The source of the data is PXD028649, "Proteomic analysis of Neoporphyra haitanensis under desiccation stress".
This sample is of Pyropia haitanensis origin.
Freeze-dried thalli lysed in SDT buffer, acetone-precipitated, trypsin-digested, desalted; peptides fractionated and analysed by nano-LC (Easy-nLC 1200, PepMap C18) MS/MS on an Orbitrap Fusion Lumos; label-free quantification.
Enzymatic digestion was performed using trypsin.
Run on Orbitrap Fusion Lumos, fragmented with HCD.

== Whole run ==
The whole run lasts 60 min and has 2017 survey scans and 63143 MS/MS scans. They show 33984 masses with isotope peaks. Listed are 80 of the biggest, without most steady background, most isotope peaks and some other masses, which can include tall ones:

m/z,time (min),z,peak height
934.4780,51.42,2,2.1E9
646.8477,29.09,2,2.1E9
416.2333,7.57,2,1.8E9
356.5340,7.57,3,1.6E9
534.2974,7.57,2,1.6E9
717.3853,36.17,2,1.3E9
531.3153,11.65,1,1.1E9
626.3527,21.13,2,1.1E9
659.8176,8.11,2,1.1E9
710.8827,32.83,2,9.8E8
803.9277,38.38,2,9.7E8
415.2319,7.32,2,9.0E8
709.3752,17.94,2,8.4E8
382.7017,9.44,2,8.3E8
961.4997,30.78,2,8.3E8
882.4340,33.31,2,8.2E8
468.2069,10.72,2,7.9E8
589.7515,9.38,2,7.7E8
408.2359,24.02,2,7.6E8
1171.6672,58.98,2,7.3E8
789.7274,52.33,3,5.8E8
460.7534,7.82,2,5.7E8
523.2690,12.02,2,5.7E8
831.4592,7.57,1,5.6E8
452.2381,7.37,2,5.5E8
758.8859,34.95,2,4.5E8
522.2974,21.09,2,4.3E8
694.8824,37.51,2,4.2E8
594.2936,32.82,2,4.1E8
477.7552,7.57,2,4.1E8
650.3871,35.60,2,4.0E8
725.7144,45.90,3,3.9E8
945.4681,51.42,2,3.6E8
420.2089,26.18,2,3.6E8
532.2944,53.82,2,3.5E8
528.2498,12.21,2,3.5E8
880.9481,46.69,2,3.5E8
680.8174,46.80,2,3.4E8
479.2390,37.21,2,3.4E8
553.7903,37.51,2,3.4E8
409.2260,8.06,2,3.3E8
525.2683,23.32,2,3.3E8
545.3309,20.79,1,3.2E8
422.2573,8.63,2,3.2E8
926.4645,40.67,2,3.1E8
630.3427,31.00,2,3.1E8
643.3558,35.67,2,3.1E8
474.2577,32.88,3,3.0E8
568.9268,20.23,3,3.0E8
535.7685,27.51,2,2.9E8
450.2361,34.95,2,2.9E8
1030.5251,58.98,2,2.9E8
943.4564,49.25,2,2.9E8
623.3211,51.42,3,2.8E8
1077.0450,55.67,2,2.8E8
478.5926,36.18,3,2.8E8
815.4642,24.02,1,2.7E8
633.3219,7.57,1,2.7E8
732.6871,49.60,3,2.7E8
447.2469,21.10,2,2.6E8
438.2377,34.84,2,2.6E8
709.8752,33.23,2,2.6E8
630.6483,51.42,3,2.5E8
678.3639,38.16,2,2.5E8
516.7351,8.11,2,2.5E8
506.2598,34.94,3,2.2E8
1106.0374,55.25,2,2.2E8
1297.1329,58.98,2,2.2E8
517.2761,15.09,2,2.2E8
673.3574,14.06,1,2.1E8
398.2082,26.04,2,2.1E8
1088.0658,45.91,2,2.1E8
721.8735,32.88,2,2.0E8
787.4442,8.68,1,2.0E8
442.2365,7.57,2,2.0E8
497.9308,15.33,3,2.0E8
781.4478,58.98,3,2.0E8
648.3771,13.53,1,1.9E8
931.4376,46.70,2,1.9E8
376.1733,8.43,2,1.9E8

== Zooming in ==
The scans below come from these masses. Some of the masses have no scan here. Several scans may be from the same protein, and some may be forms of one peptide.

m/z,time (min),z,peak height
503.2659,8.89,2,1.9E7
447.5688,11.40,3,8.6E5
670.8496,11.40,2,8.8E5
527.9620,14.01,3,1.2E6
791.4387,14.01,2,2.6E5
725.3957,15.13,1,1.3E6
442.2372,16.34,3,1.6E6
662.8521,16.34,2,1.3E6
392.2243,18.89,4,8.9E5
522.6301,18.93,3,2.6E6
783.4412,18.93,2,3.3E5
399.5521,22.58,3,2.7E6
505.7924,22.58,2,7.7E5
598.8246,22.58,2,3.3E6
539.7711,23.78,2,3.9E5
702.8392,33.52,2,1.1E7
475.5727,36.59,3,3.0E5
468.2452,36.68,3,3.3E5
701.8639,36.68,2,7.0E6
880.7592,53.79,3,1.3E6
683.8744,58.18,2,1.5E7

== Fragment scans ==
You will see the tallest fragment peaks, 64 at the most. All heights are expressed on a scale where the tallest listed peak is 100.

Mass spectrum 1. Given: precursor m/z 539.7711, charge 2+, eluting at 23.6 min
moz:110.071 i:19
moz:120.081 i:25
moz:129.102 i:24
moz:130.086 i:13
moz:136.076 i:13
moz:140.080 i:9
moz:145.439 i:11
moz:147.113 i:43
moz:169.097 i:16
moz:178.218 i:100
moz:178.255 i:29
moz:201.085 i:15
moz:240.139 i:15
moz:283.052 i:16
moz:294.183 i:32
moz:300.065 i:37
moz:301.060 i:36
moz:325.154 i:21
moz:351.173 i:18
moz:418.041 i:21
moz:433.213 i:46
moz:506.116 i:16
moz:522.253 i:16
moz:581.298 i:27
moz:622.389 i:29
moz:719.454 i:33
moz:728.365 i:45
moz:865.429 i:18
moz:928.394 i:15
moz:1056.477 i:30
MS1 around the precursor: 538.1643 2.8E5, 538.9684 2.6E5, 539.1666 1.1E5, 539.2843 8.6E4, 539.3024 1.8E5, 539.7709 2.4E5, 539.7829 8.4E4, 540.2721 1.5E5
Rank 1: VNHFSAEFK
Match confidence: secure, 99%
Annotation: 147.113 y1, 294.183 y2, 581.298 y5, 728.365 y6, 865.429 y7, 433.213 y7++, 351.173 b3, 129.102 y1-H2O, 130.086 y1-NH3, 110.071 imm H, 120.081 imm F

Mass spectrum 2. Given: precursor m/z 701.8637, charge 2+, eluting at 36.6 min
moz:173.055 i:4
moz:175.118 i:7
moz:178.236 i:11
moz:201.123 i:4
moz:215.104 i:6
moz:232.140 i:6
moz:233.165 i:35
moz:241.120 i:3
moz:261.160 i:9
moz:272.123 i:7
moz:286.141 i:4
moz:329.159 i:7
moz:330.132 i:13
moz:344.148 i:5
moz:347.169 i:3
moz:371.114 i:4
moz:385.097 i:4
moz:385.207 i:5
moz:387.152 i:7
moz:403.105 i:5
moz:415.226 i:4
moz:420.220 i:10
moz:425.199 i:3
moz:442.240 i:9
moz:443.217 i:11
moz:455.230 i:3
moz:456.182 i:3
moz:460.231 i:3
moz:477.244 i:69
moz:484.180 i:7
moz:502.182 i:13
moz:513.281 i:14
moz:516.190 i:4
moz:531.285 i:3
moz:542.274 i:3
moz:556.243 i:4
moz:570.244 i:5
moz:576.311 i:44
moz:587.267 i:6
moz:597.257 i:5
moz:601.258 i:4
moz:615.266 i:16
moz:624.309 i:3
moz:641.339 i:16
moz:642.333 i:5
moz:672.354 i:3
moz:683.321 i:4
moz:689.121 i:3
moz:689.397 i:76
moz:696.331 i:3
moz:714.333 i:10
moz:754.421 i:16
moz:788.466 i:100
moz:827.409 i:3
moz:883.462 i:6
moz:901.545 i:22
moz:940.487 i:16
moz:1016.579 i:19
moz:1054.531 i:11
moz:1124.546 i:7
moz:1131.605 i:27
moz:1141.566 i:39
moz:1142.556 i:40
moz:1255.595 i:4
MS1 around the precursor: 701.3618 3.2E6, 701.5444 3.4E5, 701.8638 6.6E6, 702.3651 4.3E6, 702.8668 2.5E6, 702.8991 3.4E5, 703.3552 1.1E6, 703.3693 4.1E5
Rank 1: GDVDDIVLVGGSTR
Match confidence: secure, 99%
Annotation: 175.118 y1, 420.220 y4, 477.244 y5, 576.311 y6, 689.397 y7, 788.466 y8, 901.545 y9, 1016.579 y10, 1131.605 y11, 173.055 b2, 272.123 b3, 387.152 b4, 502.182 b5, 615.266 b6, 714.333 b7, 827.409 b8, 597.257 b6-H2O, 696.331 b7-H2O, 587.267 a6, 215.104 int(DV), 330.132 int(DVD), 344.148 int(DDI), 443.217 int(VDDI)

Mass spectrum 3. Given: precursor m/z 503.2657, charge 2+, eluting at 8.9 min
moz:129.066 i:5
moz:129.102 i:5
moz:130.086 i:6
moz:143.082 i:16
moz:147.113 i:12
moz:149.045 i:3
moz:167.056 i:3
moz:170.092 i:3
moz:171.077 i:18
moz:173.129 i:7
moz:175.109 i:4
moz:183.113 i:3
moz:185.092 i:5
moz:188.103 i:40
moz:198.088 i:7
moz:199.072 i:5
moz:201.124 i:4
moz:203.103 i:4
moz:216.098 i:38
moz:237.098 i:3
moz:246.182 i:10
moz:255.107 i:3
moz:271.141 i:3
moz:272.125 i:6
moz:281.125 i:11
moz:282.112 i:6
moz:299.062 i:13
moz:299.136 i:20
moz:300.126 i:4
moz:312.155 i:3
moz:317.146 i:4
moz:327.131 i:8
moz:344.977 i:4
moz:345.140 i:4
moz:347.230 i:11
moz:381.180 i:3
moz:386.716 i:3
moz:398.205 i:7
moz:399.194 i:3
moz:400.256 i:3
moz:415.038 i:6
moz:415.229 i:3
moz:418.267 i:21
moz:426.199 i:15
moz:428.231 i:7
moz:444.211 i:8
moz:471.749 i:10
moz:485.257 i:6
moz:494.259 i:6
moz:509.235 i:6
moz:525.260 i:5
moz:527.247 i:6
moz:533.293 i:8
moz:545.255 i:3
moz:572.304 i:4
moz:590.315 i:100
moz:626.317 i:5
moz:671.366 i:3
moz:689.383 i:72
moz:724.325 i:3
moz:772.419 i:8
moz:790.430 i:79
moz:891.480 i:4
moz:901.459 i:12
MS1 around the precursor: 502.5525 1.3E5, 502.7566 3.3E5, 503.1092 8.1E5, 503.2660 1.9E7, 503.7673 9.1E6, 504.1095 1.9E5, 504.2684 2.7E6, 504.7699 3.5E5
Rank 1: NTTVGDATVK
Match confidence: secure, 99%
Annotation: 147.113 y1, 246.182 y2, 347.230 y3, 418.267 y4, 533.293 y5, 590.315 y6, 689.383 y7, 790.430 y8, 891.480 y9, 216.098 b2, 317.146 b3, 129.102 y1-H2O, 130.086 y1-NH3, 400.256 y4-H2O, 572.304 y6-H2O, 671.366 y7-H2O, 772.419 y8-H2O, 386.716 y8-H2O++, 198.088 b2-H2O, 199.072 b2-NH3, 299.136 b3-H2O, 398.205 b4-H2O, 188.103 a2, 494.259 prec-H2O++, 173.129 int(TV-CO), 175.109 int(TT-CO), 183.113 int(TV-H2O), 185.092 int(TT-H2O), 201.124 int(TV), 203.103 int(TT), 272.125 int(VGD), 345.140 int(GDAT)

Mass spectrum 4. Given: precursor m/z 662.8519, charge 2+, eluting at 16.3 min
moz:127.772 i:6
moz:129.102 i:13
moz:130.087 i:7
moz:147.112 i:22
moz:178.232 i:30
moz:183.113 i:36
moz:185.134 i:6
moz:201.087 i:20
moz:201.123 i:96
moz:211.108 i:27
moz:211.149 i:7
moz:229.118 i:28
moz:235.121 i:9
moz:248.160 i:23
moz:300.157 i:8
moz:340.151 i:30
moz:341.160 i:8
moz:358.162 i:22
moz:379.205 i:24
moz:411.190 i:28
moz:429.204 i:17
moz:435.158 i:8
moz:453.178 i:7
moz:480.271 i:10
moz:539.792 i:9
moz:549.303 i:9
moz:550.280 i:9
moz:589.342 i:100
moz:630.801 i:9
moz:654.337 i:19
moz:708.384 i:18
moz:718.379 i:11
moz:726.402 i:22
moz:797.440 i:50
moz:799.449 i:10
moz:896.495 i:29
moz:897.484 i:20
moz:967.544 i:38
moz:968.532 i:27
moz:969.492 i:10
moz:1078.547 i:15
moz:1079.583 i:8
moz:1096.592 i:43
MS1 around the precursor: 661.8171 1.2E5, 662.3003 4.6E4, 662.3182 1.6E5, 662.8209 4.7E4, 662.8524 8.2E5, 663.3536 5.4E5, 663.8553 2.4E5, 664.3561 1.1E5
Rank 1: EVEAVAHPIMTK
Match confidence: secure, 99%
Annotation: 147.112 y1, 248.160 y2, 379.205 y3, 589.342 y5, 726.402 y6, 797.440 y7, 896.495 y8, 967.544 y9, 1096.592 y10, 229.118 b2, 358.162 b3, 429.204 b4, 129.102 y1-H2O, 130.087 y1-NH3, 708.384 y6-H2O, 1079.583 y10-NH3, 539.792 y10-H2O++, 211.108 b2-H2O, 340.151 b3-H2O, 411.190 b4-H2O, 201.123 a2, 654.337 prec-NH3++, 201.087 int(EA), 235.121 int(HP), 300.157 int(VEA)

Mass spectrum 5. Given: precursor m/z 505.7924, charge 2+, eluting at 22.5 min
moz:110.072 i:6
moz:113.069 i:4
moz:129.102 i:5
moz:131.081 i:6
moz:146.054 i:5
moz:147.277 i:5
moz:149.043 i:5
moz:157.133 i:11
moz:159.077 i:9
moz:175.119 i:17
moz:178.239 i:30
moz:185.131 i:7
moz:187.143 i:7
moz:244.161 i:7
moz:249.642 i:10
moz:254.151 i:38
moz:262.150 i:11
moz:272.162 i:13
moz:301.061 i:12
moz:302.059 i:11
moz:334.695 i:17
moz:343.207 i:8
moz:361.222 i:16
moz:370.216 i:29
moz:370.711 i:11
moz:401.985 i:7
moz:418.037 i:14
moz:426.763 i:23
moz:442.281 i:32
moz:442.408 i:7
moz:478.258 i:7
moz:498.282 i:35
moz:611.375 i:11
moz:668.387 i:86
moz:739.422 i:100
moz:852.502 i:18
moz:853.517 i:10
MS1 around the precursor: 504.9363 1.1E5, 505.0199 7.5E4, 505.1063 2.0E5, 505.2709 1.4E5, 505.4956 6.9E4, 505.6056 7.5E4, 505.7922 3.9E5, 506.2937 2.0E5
Rank 1: GTIAGLHVSR
Match confidence: secure, 99%
Annotation: 175.119 y1, 262.150 y2, 361.222 y3, 498.282 y4, 668.387 y6, 334.695 y6++, 739.422 y7, 370.216 y7++, 852.502 y8, 426.763 y8++, 159.077 b2, 272.162 b3, 343.207 y3-H2O, 254.151 b3-H2O, 131.081 a2, 157.133 int(IA-CO), 185.131 int(IA), 110.072 imm H

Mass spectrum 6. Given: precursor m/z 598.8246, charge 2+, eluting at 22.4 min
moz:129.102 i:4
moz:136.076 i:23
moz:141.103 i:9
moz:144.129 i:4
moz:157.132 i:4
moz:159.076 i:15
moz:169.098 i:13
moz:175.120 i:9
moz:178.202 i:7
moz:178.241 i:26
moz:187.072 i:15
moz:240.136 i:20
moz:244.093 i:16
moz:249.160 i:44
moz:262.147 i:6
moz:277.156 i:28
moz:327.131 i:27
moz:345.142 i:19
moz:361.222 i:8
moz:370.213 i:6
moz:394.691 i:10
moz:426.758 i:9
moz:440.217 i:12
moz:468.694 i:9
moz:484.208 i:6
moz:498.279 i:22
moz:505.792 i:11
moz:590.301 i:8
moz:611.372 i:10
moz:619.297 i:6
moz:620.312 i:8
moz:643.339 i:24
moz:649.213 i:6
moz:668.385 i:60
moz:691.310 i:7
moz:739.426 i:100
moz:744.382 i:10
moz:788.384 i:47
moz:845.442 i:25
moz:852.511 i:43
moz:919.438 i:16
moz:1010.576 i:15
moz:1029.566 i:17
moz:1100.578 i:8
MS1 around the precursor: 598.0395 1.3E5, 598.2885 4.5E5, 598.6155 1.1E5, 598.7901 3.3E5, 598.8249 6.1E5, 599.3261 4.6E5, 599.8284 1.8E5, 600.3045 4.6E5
Against scan 5, this peptide measures about 186.06 Da heavier. The two peak together, so the shorter may have broken off the longer in the ion source. The peaks in common include scan 5's y2, y3, y4, y6, y7, y7++, y8 and y8++. Shifted by that mass: that scan's b2 to 345.142 (b4 here).
Rank 1: DAGTIAGLHVSR
Match confidence: secure, 99%
Annotation: 175.120 y1, 262.147 y2, 361.222 y3, 498.279 y4, 611.372 y5, 668.385 y6, 739.426 y7, 370.213 y7++, 852.511 y8, 426.758 y8++, 1010.576 y10, 505.792 y10++, 187.072 b2, 244.093 b3, 345.142 b4, 327.131 b4-H2O, 440.217 b5-H2O, 159.076 a2

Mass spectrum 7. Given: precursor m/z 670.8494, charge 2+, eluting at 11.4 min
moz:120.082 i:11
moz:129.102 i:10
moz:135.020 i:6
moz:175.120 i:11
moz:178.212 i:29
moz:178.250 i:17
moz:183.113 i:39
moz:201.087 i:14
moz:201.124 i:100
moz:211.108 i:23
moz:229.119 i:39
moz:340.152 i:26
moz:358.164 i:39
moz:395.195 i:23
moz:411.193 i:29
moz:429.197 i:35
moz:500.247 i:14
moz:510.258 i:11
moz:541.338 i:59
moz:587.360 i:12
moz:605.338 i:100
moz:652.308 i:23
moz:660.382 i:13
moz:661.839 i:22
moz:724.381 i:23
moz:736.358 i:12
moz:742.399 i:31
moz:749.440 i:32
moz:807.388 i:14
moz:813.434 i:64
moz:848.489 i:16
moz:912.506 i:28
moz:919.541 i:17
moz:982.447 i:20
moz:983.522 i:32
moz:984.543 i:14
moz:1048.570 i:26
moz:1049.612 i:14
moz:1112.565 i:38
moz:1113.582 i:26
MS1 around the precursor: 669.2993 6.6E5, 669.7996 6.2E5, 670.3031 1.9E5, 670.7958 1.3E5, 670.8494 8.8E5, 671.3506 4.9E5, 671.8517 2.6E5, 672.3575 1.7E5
Compared with scan 4, this peptide measures about 15.99 Da heavier. The peaks in common include scan 4's b2, b3 and b4. Moved by the same mass: scan 4's y3 to 395.195, y5 to 605.338, y6 to 742.399, y7 to 813.434, y8 to 912.506.
Rank 1: EVEAVAHPIM(ox)TK
Match confidence: secure, 99%
Annotation: 395.195 y3, 605.338 y5, 742.399 y6, 813.434 y7, 912.506 y8, 983.522 y9, 1112.565 y10, 229.119 b2, 358.164 b3, 429.197 b4, 736.358 b7, 129.102 y1-H2O, 541.338 y5-CH4SO, 724.381 y6-H2O, 919.541 y9-CH4SO, 211.108 b2-H2O, 340.152 b3-H2O, 411.193 b4-H2O, 510.258 b5-H2O, 201.124 a2, 661.839 prec-H2O++, 201.087 int(EA)

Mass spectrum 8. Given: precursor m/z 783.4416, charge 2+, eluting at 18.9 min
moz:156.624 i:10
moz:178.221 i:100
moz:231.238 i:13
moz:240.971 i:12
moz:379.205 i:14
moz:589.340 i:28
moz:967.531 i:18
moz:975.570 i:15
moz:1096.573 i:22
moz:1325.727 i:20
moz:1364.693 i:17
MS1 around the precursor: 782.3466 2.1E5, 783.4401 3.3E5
Relative to scan 4, the neutral mass is about 241.18 Da heavier. Shared peaks include that scan's y3, y5, y9 and y10.
Rank 1: LKEVEAVAHPIMTK
Match confidence: probable, 90%
Annotation: 379.205 y3, 589.340 y5, 967.531 y9, 1096.573 y10

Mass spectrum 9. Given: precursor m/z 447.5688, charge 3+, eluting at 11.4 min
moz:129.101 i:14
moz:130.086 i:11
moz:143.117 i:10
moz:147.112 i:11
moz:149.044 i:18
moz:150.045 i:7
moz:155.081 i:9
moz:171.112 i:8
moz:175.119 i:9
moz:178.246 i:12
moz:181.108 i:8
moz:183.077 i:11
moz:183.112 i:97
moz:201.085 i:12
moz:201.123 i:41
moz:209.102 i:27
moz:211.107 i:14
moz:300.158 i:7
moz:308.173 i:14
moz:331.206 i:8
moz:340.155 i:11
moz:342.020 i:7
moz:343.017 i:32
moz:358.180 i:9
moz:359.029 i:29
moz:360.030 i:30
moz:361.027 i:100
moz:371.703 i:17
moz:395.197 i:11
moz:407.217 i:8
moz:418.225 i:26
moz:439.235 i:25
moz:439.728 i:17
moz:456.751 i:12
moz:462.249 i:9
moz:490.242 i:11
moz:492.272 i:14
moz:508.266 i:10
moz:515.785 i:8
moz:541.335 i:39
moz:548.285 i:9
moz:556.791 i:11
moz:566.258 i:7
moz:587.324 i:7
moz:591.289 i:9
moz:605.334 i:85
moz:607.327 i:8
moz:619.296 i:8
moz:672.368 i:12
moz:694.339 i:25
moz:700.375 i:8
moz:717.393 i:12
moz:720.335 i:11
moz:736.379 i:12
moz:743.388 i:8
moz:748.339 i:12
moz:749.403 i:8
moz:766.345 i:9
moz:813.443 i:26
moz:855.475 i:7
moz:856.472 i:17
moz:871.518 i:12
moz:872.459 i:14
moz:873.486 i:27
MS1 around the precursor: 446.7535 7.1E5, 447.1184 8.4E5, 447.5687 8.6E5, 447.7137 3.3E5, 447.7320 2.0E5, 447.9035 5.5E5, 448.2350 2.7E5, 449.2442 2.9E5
Same neutral mass as scan 7, in a different charge state and at about the same time. The peaks in common include that scan's y3, y5 and y7.
Rank 1: EVEAVAHPIM(ox)TK
Match confidence: secure, 99%
Annotation: 147.112 y1, 395.197 y3, 605.334 y5, 371.703 y6++, 813.443 y7, 407.217 y7++, 456.751 y8++, 492.272 y9++, 556.791 y10++, 129.101 y1-H2O, 130.086 y1-NH3, 541.335 y5-CH4SO, 587.324 y5-H2O, 548.285 y10-NH3++, 211.107 b2-H2O, 340.155 b3-H2O, 201.123 a2, 300.158 int(VEA), 308.173 int(VAH), 358.180 int(PIM(ox))

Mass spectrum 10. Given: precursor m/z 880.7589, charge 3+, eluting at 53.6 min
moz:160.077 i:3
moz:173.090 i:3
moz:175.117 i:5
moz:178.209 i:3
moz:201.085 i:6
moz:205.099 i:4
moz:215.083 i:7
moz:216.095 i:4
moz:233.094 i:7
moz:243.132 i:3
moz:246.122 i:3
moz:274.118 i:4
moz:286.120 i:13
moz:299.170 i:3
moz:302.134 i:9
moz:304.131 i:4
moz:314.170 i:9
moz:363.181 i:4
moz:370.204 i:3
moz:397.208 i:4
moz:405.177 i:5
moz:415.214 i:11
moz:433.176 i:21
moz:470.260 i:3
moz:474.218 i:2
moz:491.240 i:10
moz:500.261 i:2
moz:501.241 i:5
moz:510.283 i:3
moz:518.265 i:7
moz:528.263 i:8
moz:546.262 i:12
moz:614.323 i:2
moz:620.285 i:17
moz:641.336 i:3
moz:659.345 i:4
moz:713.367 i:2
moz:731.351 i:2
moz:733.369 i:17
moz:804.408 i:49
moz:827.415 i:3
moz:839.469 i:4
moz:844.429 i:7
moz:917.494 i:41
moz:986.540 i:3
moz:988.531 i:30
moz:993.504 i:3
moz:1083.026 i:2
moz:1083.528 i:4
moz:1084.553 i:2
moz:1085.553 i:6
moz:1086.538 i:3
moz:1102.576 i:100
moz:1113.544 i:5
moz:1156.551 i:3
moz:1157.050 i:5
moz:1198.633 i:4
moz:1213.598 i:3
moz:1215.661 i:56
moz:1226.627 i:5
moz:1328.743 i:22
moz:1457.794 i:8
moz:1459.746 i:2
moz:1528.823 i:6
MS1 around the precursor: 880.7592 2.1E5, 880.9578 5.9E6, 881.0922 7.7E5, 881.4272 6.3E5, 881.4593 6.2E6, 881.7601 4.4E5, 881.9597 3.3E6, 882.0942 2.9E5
Rank 1: unassigned

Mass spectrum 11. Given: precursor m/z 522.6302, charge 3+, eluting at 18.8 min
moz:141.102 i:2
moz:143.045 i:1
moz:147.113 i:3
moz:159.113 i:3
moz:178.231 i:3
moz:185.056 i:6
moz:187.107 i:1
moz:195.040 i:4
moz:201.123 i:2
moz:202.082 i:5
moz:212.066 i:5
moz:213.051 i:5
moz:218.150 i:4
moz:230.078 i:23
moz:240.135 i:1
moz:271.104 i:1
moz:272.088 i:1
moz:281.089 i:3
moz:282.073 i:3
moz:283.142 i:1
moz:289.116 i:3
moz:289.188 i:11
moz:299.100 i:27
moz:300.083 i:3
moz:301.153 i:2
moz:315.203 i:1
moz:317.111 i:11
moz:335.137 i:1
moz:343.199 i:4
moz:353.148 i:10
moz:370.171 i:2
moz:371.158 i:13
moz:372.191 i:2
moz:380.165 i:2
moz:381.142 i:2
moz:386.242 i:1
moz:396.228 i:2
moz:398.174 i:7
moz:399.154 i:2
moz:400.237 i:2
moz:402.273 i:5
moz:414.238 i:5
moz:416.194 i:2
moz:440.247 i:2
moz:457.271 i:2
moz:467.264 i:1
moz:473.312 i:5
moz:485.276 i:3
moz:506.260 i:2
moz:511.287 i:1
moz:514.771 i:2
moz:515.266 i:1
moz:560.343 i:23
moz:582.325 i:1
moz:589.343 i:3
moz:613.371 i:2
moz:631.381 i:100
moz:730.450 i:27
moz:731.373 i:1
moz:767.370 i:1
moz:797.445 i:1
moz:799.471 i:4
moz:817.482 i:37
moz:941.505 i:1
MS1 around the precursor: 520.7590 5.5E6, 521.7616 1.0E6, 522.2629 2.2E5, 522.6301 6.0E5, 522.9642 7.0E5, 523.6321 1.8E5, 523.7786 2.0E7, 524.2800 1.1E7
Relative to scan 4, the neutral mass is about 241.18 Da heavier. Recurring here: scan 4's y1, y5 and y7.
Rank 1: LKEVEAVAHPIMTK
Match confidence: uncertain, 55%
Could also be: anything else (uncertain, 45%)
Annotation: 147.113 y1, 589.343 y5, 797.445 y7, 440.247 y8-NH3++, 582.325 b5-NH3

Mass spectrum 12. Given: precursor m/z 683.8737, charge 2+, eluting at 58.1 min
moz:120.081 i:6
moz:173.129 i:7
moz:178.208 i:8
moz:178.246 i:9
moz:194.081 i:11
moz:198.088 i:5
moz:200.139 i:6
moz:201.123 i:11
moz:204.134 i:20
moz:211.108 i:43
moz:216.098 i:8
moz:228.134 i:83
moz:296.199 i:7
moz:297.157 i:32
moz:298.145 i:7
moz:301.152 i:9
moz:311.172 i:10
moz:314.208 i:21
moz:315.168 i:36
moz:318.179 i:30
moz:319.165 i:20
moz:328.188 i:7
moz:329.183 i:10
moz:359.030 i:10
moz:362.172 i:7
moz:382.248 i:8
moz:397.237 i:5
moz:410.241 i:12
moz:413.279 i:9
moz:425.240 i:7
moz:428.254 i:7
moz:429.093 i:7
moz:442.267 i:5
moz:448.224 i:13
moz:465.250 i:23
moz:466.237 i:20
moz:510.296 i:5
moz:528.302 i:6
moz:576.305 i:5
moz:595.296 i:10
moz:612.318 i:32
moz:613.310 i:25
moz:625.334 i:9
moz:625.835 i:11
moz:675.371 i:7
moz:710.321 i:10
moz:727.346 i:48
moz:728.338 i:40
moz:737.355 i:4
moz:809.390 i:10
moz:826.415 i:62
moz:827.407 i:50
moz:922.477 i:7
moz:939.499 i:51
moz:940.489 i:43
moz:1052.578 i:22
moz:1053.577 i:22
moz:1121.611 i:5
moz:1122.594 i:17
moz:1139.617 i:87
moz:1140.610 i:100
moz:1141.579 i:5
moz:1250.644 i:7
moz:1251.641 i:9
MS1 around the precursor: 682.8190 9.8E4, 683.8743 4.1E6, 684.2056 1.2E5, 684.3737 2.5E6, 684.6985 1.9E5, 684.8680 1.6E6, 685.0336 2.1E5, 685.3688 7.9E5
Rank 1: VQSLLVDFFNGK
Match confidence: secure, 99%
Annotation: 204.134 y2, 318.179 y3, 465.250 y4, 612.318 y5, 727.346 y6, 826.415 y7, 939.499 y8, 1052.578 y9, 1139.617 y10, 228.134 b2, 315.168 b3, 428.254 b4, 301.152 y3-NH3, 448.224 y4-NH3, 595.296 y5-NH3, 710.321 y6-NH3, 809.390 y7-NH3, 922.477 y8-NH3, 1121.611 y10-H2O, 1122.594 y10-NH3, 1250.644 y11-NH3, 625.334 y11-H2O++, 211.108 b2-NH3, 297.157 b3-H2O, 298.145 b3-NH3, 410.241 b4-H2O, 200.139 a2, 173.129 int(SL-CO), 198.088 int(QS-H2O), 201.123 int(SL), 216.098 int(QS), 296.199 int(SLL-H2O), 311.172 int(QSL-H2O), 314.208 int(SLL), 328.188 int(LVD), 329.183 int(QSL), 362.172 int(VDF), 413.279 int(SLLV), 442.267 int(QSLL), 120.081 imm F, 625.835 y11-H2O++ isotope, 1053.577 y9 isotope, 1251.641 y11-NH3 isotope

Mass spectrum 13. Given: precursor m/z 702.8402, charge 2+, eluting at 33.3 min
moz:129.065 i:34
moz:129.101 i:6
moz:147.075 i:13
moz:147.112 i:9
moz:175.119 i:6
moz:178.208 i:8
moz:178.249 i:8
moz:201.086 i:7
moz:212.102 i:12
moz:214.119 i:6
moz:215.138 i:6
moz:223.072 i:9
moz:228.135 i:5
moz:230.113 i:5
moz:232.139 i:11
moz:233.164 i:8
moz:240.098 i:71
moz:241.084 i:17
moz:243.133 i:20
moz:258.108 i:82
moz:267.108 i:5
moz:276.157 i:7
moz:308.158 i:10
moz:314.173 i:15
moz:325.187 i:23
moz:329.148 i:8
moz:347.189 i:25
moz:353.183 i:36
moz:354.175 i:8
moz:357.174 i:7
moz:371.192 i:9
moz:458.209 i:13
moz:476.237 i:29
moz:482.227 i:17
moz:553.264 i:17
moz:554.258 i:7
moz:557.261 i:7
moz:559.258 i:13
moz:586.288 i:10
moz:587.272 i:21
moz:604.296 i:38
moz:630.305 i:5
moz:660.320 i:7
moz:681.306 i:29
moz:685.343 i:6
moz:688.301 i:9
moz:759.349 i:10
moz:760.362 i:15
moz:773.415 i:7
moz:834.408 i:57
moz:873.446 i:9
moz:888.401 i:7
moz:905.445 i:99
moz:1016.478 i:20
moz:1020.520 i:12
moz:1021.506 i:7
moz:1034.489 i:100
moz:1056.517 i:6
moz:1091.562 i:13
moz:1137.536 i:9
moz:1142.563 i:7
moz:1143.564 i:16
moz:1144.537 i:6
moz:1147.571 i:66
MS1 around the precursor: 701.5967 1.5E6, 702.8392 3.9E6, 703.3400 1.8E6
Rank 1: EQIEAMVQEAEK
Match confidence: secure, 99%
Annotation: 147.112 y1, 276.157 y2, 347.189 y3, 476.237 y4, 604.296 y5, 834.408 y7, 905.445 y8, 1034.489 y9, 1147.571 y10, 258.108 b2, 371.192 b3, 129.101 y1-H2O, 586.288 y5-H2O, 587.272 y5-NH3, 1016.478 y9-H2O, 240.098 b2-H2O, 241.084 b2-NH3, 353.183 b3-H2O, 482.227 b4-H2O, 553.264 b5-H2O, 230.113 a2, 201.086 int(EA), 215.138 int(IE-CO), 228.135 int(VQ), 243.133 int(IE), 314.173 int(IEA), 329.148 int(QEA)

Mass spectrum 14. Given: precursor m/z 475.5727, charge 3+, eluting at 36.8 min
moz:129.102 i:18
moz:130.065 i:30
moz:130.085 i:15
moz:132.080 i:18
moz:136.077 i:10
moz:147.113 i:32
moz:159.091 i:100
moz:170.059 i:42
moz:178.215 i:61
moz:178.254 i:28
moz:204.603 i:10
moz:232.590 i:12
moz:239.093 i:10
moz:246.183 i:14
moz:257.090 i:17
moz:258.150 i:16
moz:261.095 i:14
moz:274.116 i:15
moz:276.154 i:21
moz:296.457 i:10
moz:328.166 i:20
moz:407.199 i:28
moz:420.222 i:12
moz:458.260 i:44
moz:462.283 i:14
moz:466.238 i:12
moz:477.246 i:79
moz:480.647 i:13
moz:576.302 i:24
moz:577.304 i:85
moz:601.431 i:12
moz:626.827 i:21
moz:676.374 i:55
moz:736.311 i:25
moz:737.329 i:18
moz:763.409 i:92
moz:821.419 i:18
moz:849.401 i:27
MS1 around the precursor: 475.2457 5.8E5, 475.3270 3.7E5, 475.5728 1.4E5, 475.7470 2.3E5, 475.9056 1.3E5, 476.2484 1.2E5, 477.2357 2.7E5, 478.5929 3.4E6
Rank 1: GDVDDIVLVGGSTR with a sodium ion in place of a proton (+21.982 Da); the site is not settled
Match confidence: uncertain, 40%
Could also be: anything else (uncertain, 60%)
Annotation: 420.222 y4, 477.246 y5, 576.302 y6, 577.304 y11++, 626.827 y12++, 736.311 b7, 849.401 b8

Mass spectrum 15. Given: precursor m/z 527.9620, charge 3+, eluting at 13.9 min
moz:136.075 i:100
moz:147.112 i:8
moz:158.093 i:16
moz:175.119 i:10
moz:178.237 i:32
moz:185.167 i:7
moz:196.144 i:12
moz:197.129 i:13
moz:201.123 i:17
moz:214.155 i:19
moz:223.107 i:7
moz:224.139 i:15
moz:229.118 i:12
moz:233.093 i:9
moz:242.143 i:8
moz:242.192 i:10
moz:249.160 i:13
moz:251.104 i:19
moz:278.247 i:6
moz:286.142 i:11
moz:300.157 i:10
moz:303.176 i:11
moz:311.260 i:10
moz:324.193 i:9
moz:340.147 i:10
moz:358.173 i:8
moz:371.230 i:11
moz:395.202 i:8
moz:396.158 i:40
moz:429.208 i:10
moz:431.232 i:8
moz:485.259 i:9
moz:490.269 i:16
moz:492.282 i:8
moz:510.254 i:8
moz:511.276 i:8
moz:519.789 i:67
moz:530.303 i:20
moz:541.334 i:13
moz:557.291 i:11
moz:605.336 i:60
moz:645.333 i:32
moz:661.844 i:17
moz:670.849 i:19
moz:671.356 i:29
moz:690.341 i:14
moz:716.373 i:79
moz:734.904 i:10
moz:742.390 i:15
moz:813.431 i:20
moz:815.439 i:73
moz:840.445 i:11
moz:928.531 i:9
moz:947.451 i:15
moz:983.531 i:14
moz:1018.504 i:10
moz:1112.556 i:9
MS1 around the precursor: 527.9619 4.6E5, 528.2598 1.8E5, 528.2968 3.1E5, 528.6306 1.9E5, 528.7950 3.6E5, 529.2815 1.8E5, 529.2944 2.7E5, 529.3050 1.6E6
Compared with scan 8, this peptide measures about 16.00 Da heavier. Shifted by that mass: that scan's y3 to 395.202, y5 to 605.336, y9 to 983.531, y10 to 1112.556.
Rank 1: LKEVEAVAHPIM(ox)TK
Match confidence: secure, 99%
Annotation: 147.112 y1, 395.202 y3, 605.336 y5, 742.390 y6, 813.431 y7, 983.531 y9, 1112.556 y10, 670.849 y12++, 734.904 y13++, 371.230 b3, 490.269 y4-H2O, 541.334 y5-CH4SO, 661.844 y12-H2O++, 671.356 y12++ isotope

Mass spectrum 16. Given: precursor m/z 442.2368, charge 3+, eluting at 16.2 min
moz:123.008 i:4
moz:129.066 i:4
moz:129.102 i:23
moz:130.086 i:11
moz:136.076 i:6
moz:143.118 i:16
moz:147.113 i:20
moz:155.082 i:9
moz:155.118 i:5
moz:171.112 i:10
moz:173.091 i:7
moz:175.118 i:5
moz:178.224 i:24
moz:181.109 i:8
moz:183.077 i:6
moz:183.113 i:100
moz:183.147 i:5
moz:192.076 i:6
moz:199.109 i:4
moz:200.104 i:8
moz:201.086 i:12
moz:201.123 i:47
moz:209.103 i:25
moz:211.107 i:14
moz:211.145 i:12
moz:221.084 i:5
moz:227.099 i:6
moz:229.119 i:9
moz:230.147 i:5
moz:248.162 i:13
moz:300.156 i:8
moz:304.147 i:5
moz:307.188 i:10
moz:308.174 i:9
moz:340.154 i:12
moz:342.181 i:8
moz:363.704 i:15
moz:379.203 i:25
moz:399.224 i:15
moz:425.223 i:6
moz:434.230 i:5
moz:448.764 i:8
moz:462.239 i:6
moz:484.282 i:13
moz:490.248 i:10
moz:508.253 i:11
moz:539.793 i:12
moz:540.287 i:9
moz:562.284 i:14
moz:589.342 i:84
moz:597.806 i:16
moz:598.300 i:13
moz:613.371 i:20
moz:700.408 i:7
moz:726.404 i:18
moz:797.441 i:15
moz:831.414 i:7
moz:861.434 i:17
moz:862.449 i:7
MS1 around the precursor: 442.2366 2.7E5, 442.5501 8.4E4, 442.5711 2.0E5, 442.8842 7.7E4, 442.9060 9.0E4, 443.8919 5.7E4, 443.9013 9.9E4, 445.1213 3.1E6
Same neutral mass as scan 4, in a different charge state and at about the same time. The peaks in common include that scan's b2, y1, y2, y3, y5, y6 and y7.
Rank 1: EVEAVAHPIMTK
Match confidence: secure, 99%
Annotation: 147.113 y1, 248.162 y2, 379.203 y3, 589.342 y5, 726.404 y6, 363.704 y6++, 797.441 y7, 399.224 y7++, 448.764 y8++, 484.282 y9++, 229.119 b2, 129.102 y1-H2O, 130.086 y1-NH3, 230.147 y2-H2O, 539.793 y10-H2O++, 540.287 y10-NH3++, 211.107 b2-H2O, 340.154 b3-H2O, 201.123 a2, 143.118 int(AV-CO), 171.112 int(AV), 181.109 int(AH-CO), 209.103 int(AH), 211.145 int(PI), 300.156 int(VEA), 308.174 int(VAH)

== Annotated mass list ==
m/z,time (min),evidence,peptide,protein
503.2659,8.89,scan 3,NTTVGDATVK,Uncharacterized protein (A0ACC3BQT9)
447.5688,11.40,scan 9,EVEAVAHPIM(ox)TK,Uncharacterized protein (A0ACC3BQT9)
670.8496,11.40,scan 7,EVEAVAHPIM(ox)TK,Uncharacterized protein (A0ACC3BQT9)
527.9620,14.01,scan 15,LKEVEAVAHPIM(ox)TK,Uncharacterized protein (A0ACC3BQT9)
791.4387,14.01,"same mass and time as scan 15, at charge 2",LKEVEAVAHPIM(ox)TK,Uncharacterized protein (A0ACC3BQT9)
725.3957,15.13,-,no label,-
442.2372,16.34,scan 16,EVEAVAHPIMTK,Uncharacterized protein (A0ACC3BQT9)
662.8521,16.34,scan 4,EVEAVAHPIMTK,Uncharacterized protein (A0ACC3BQT9)
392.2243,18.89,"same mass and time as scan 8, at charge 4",LKEVEAVAHPIMTK,Uncharacterized protein (A0ACC3BQT9)
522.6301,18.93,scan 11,LKEVEAVAHPIMTK (uncertain),"Uncharacterized protein (A0ACC3BQT9), if the peptide is right"
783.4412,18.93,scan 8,LKEVEAVAHPIMTK,Uncharacterized protein (A0ACC3BQT9)
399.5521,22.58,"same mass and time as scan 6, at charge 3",DAGTIAGLHVSR,Uncharacterized protein (A0ACC3BQT9)
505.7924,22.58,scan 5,GTIAGLHVSR,Uncharacterized protein (A0ACC3BQT9)
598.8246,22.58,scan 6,DAGTIAGLHVSR,Uncharacterized protein (A0ACC3BQT9)
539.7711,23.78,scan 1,VNHFSAEFK,Uncharacterized protein (A0ACC3BQT9)
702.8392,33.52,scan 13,EQIEAMVQEAEK,Uncharacterized protein (A0ACC3BQT9)
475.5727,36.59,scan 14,GDVDDIVLVGGSTR with a sodium ion in place of a proton (+21.982 Da) (unlocalised) (only a guess),"Uncharacterized protein (A0ACC3BQT9), if the peptide is right"
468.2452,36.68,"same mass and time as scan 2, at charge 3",GDVDDIVLVGGSTR,Uncharacterized protein (A0ACC3BQT9)
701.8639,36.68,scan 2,GDVDDIVLVGGSTR,Uncharacterized protein (A0ACC3BQT9)
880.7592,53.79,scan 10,no label,-
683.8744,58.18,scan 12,VQSLLVDFFNGK,Uncharacterized protein (A0ACC3BQT9)

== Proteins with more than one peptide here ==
- Scans 1, 2, 3, 4, 5, 6, 7, 8, 9, 12, 13, 15 and 16: 9 peptides of Uncharacterized protein (I4F81_002479, A0ACC3BQT9, Pyropia yezoensis). These scans cover residues 167-178, 249-257, 340-353, 357-368, 524-535, 562-571 and 608-621 of its 663 residues. Scans 11 and 14 may belong here too.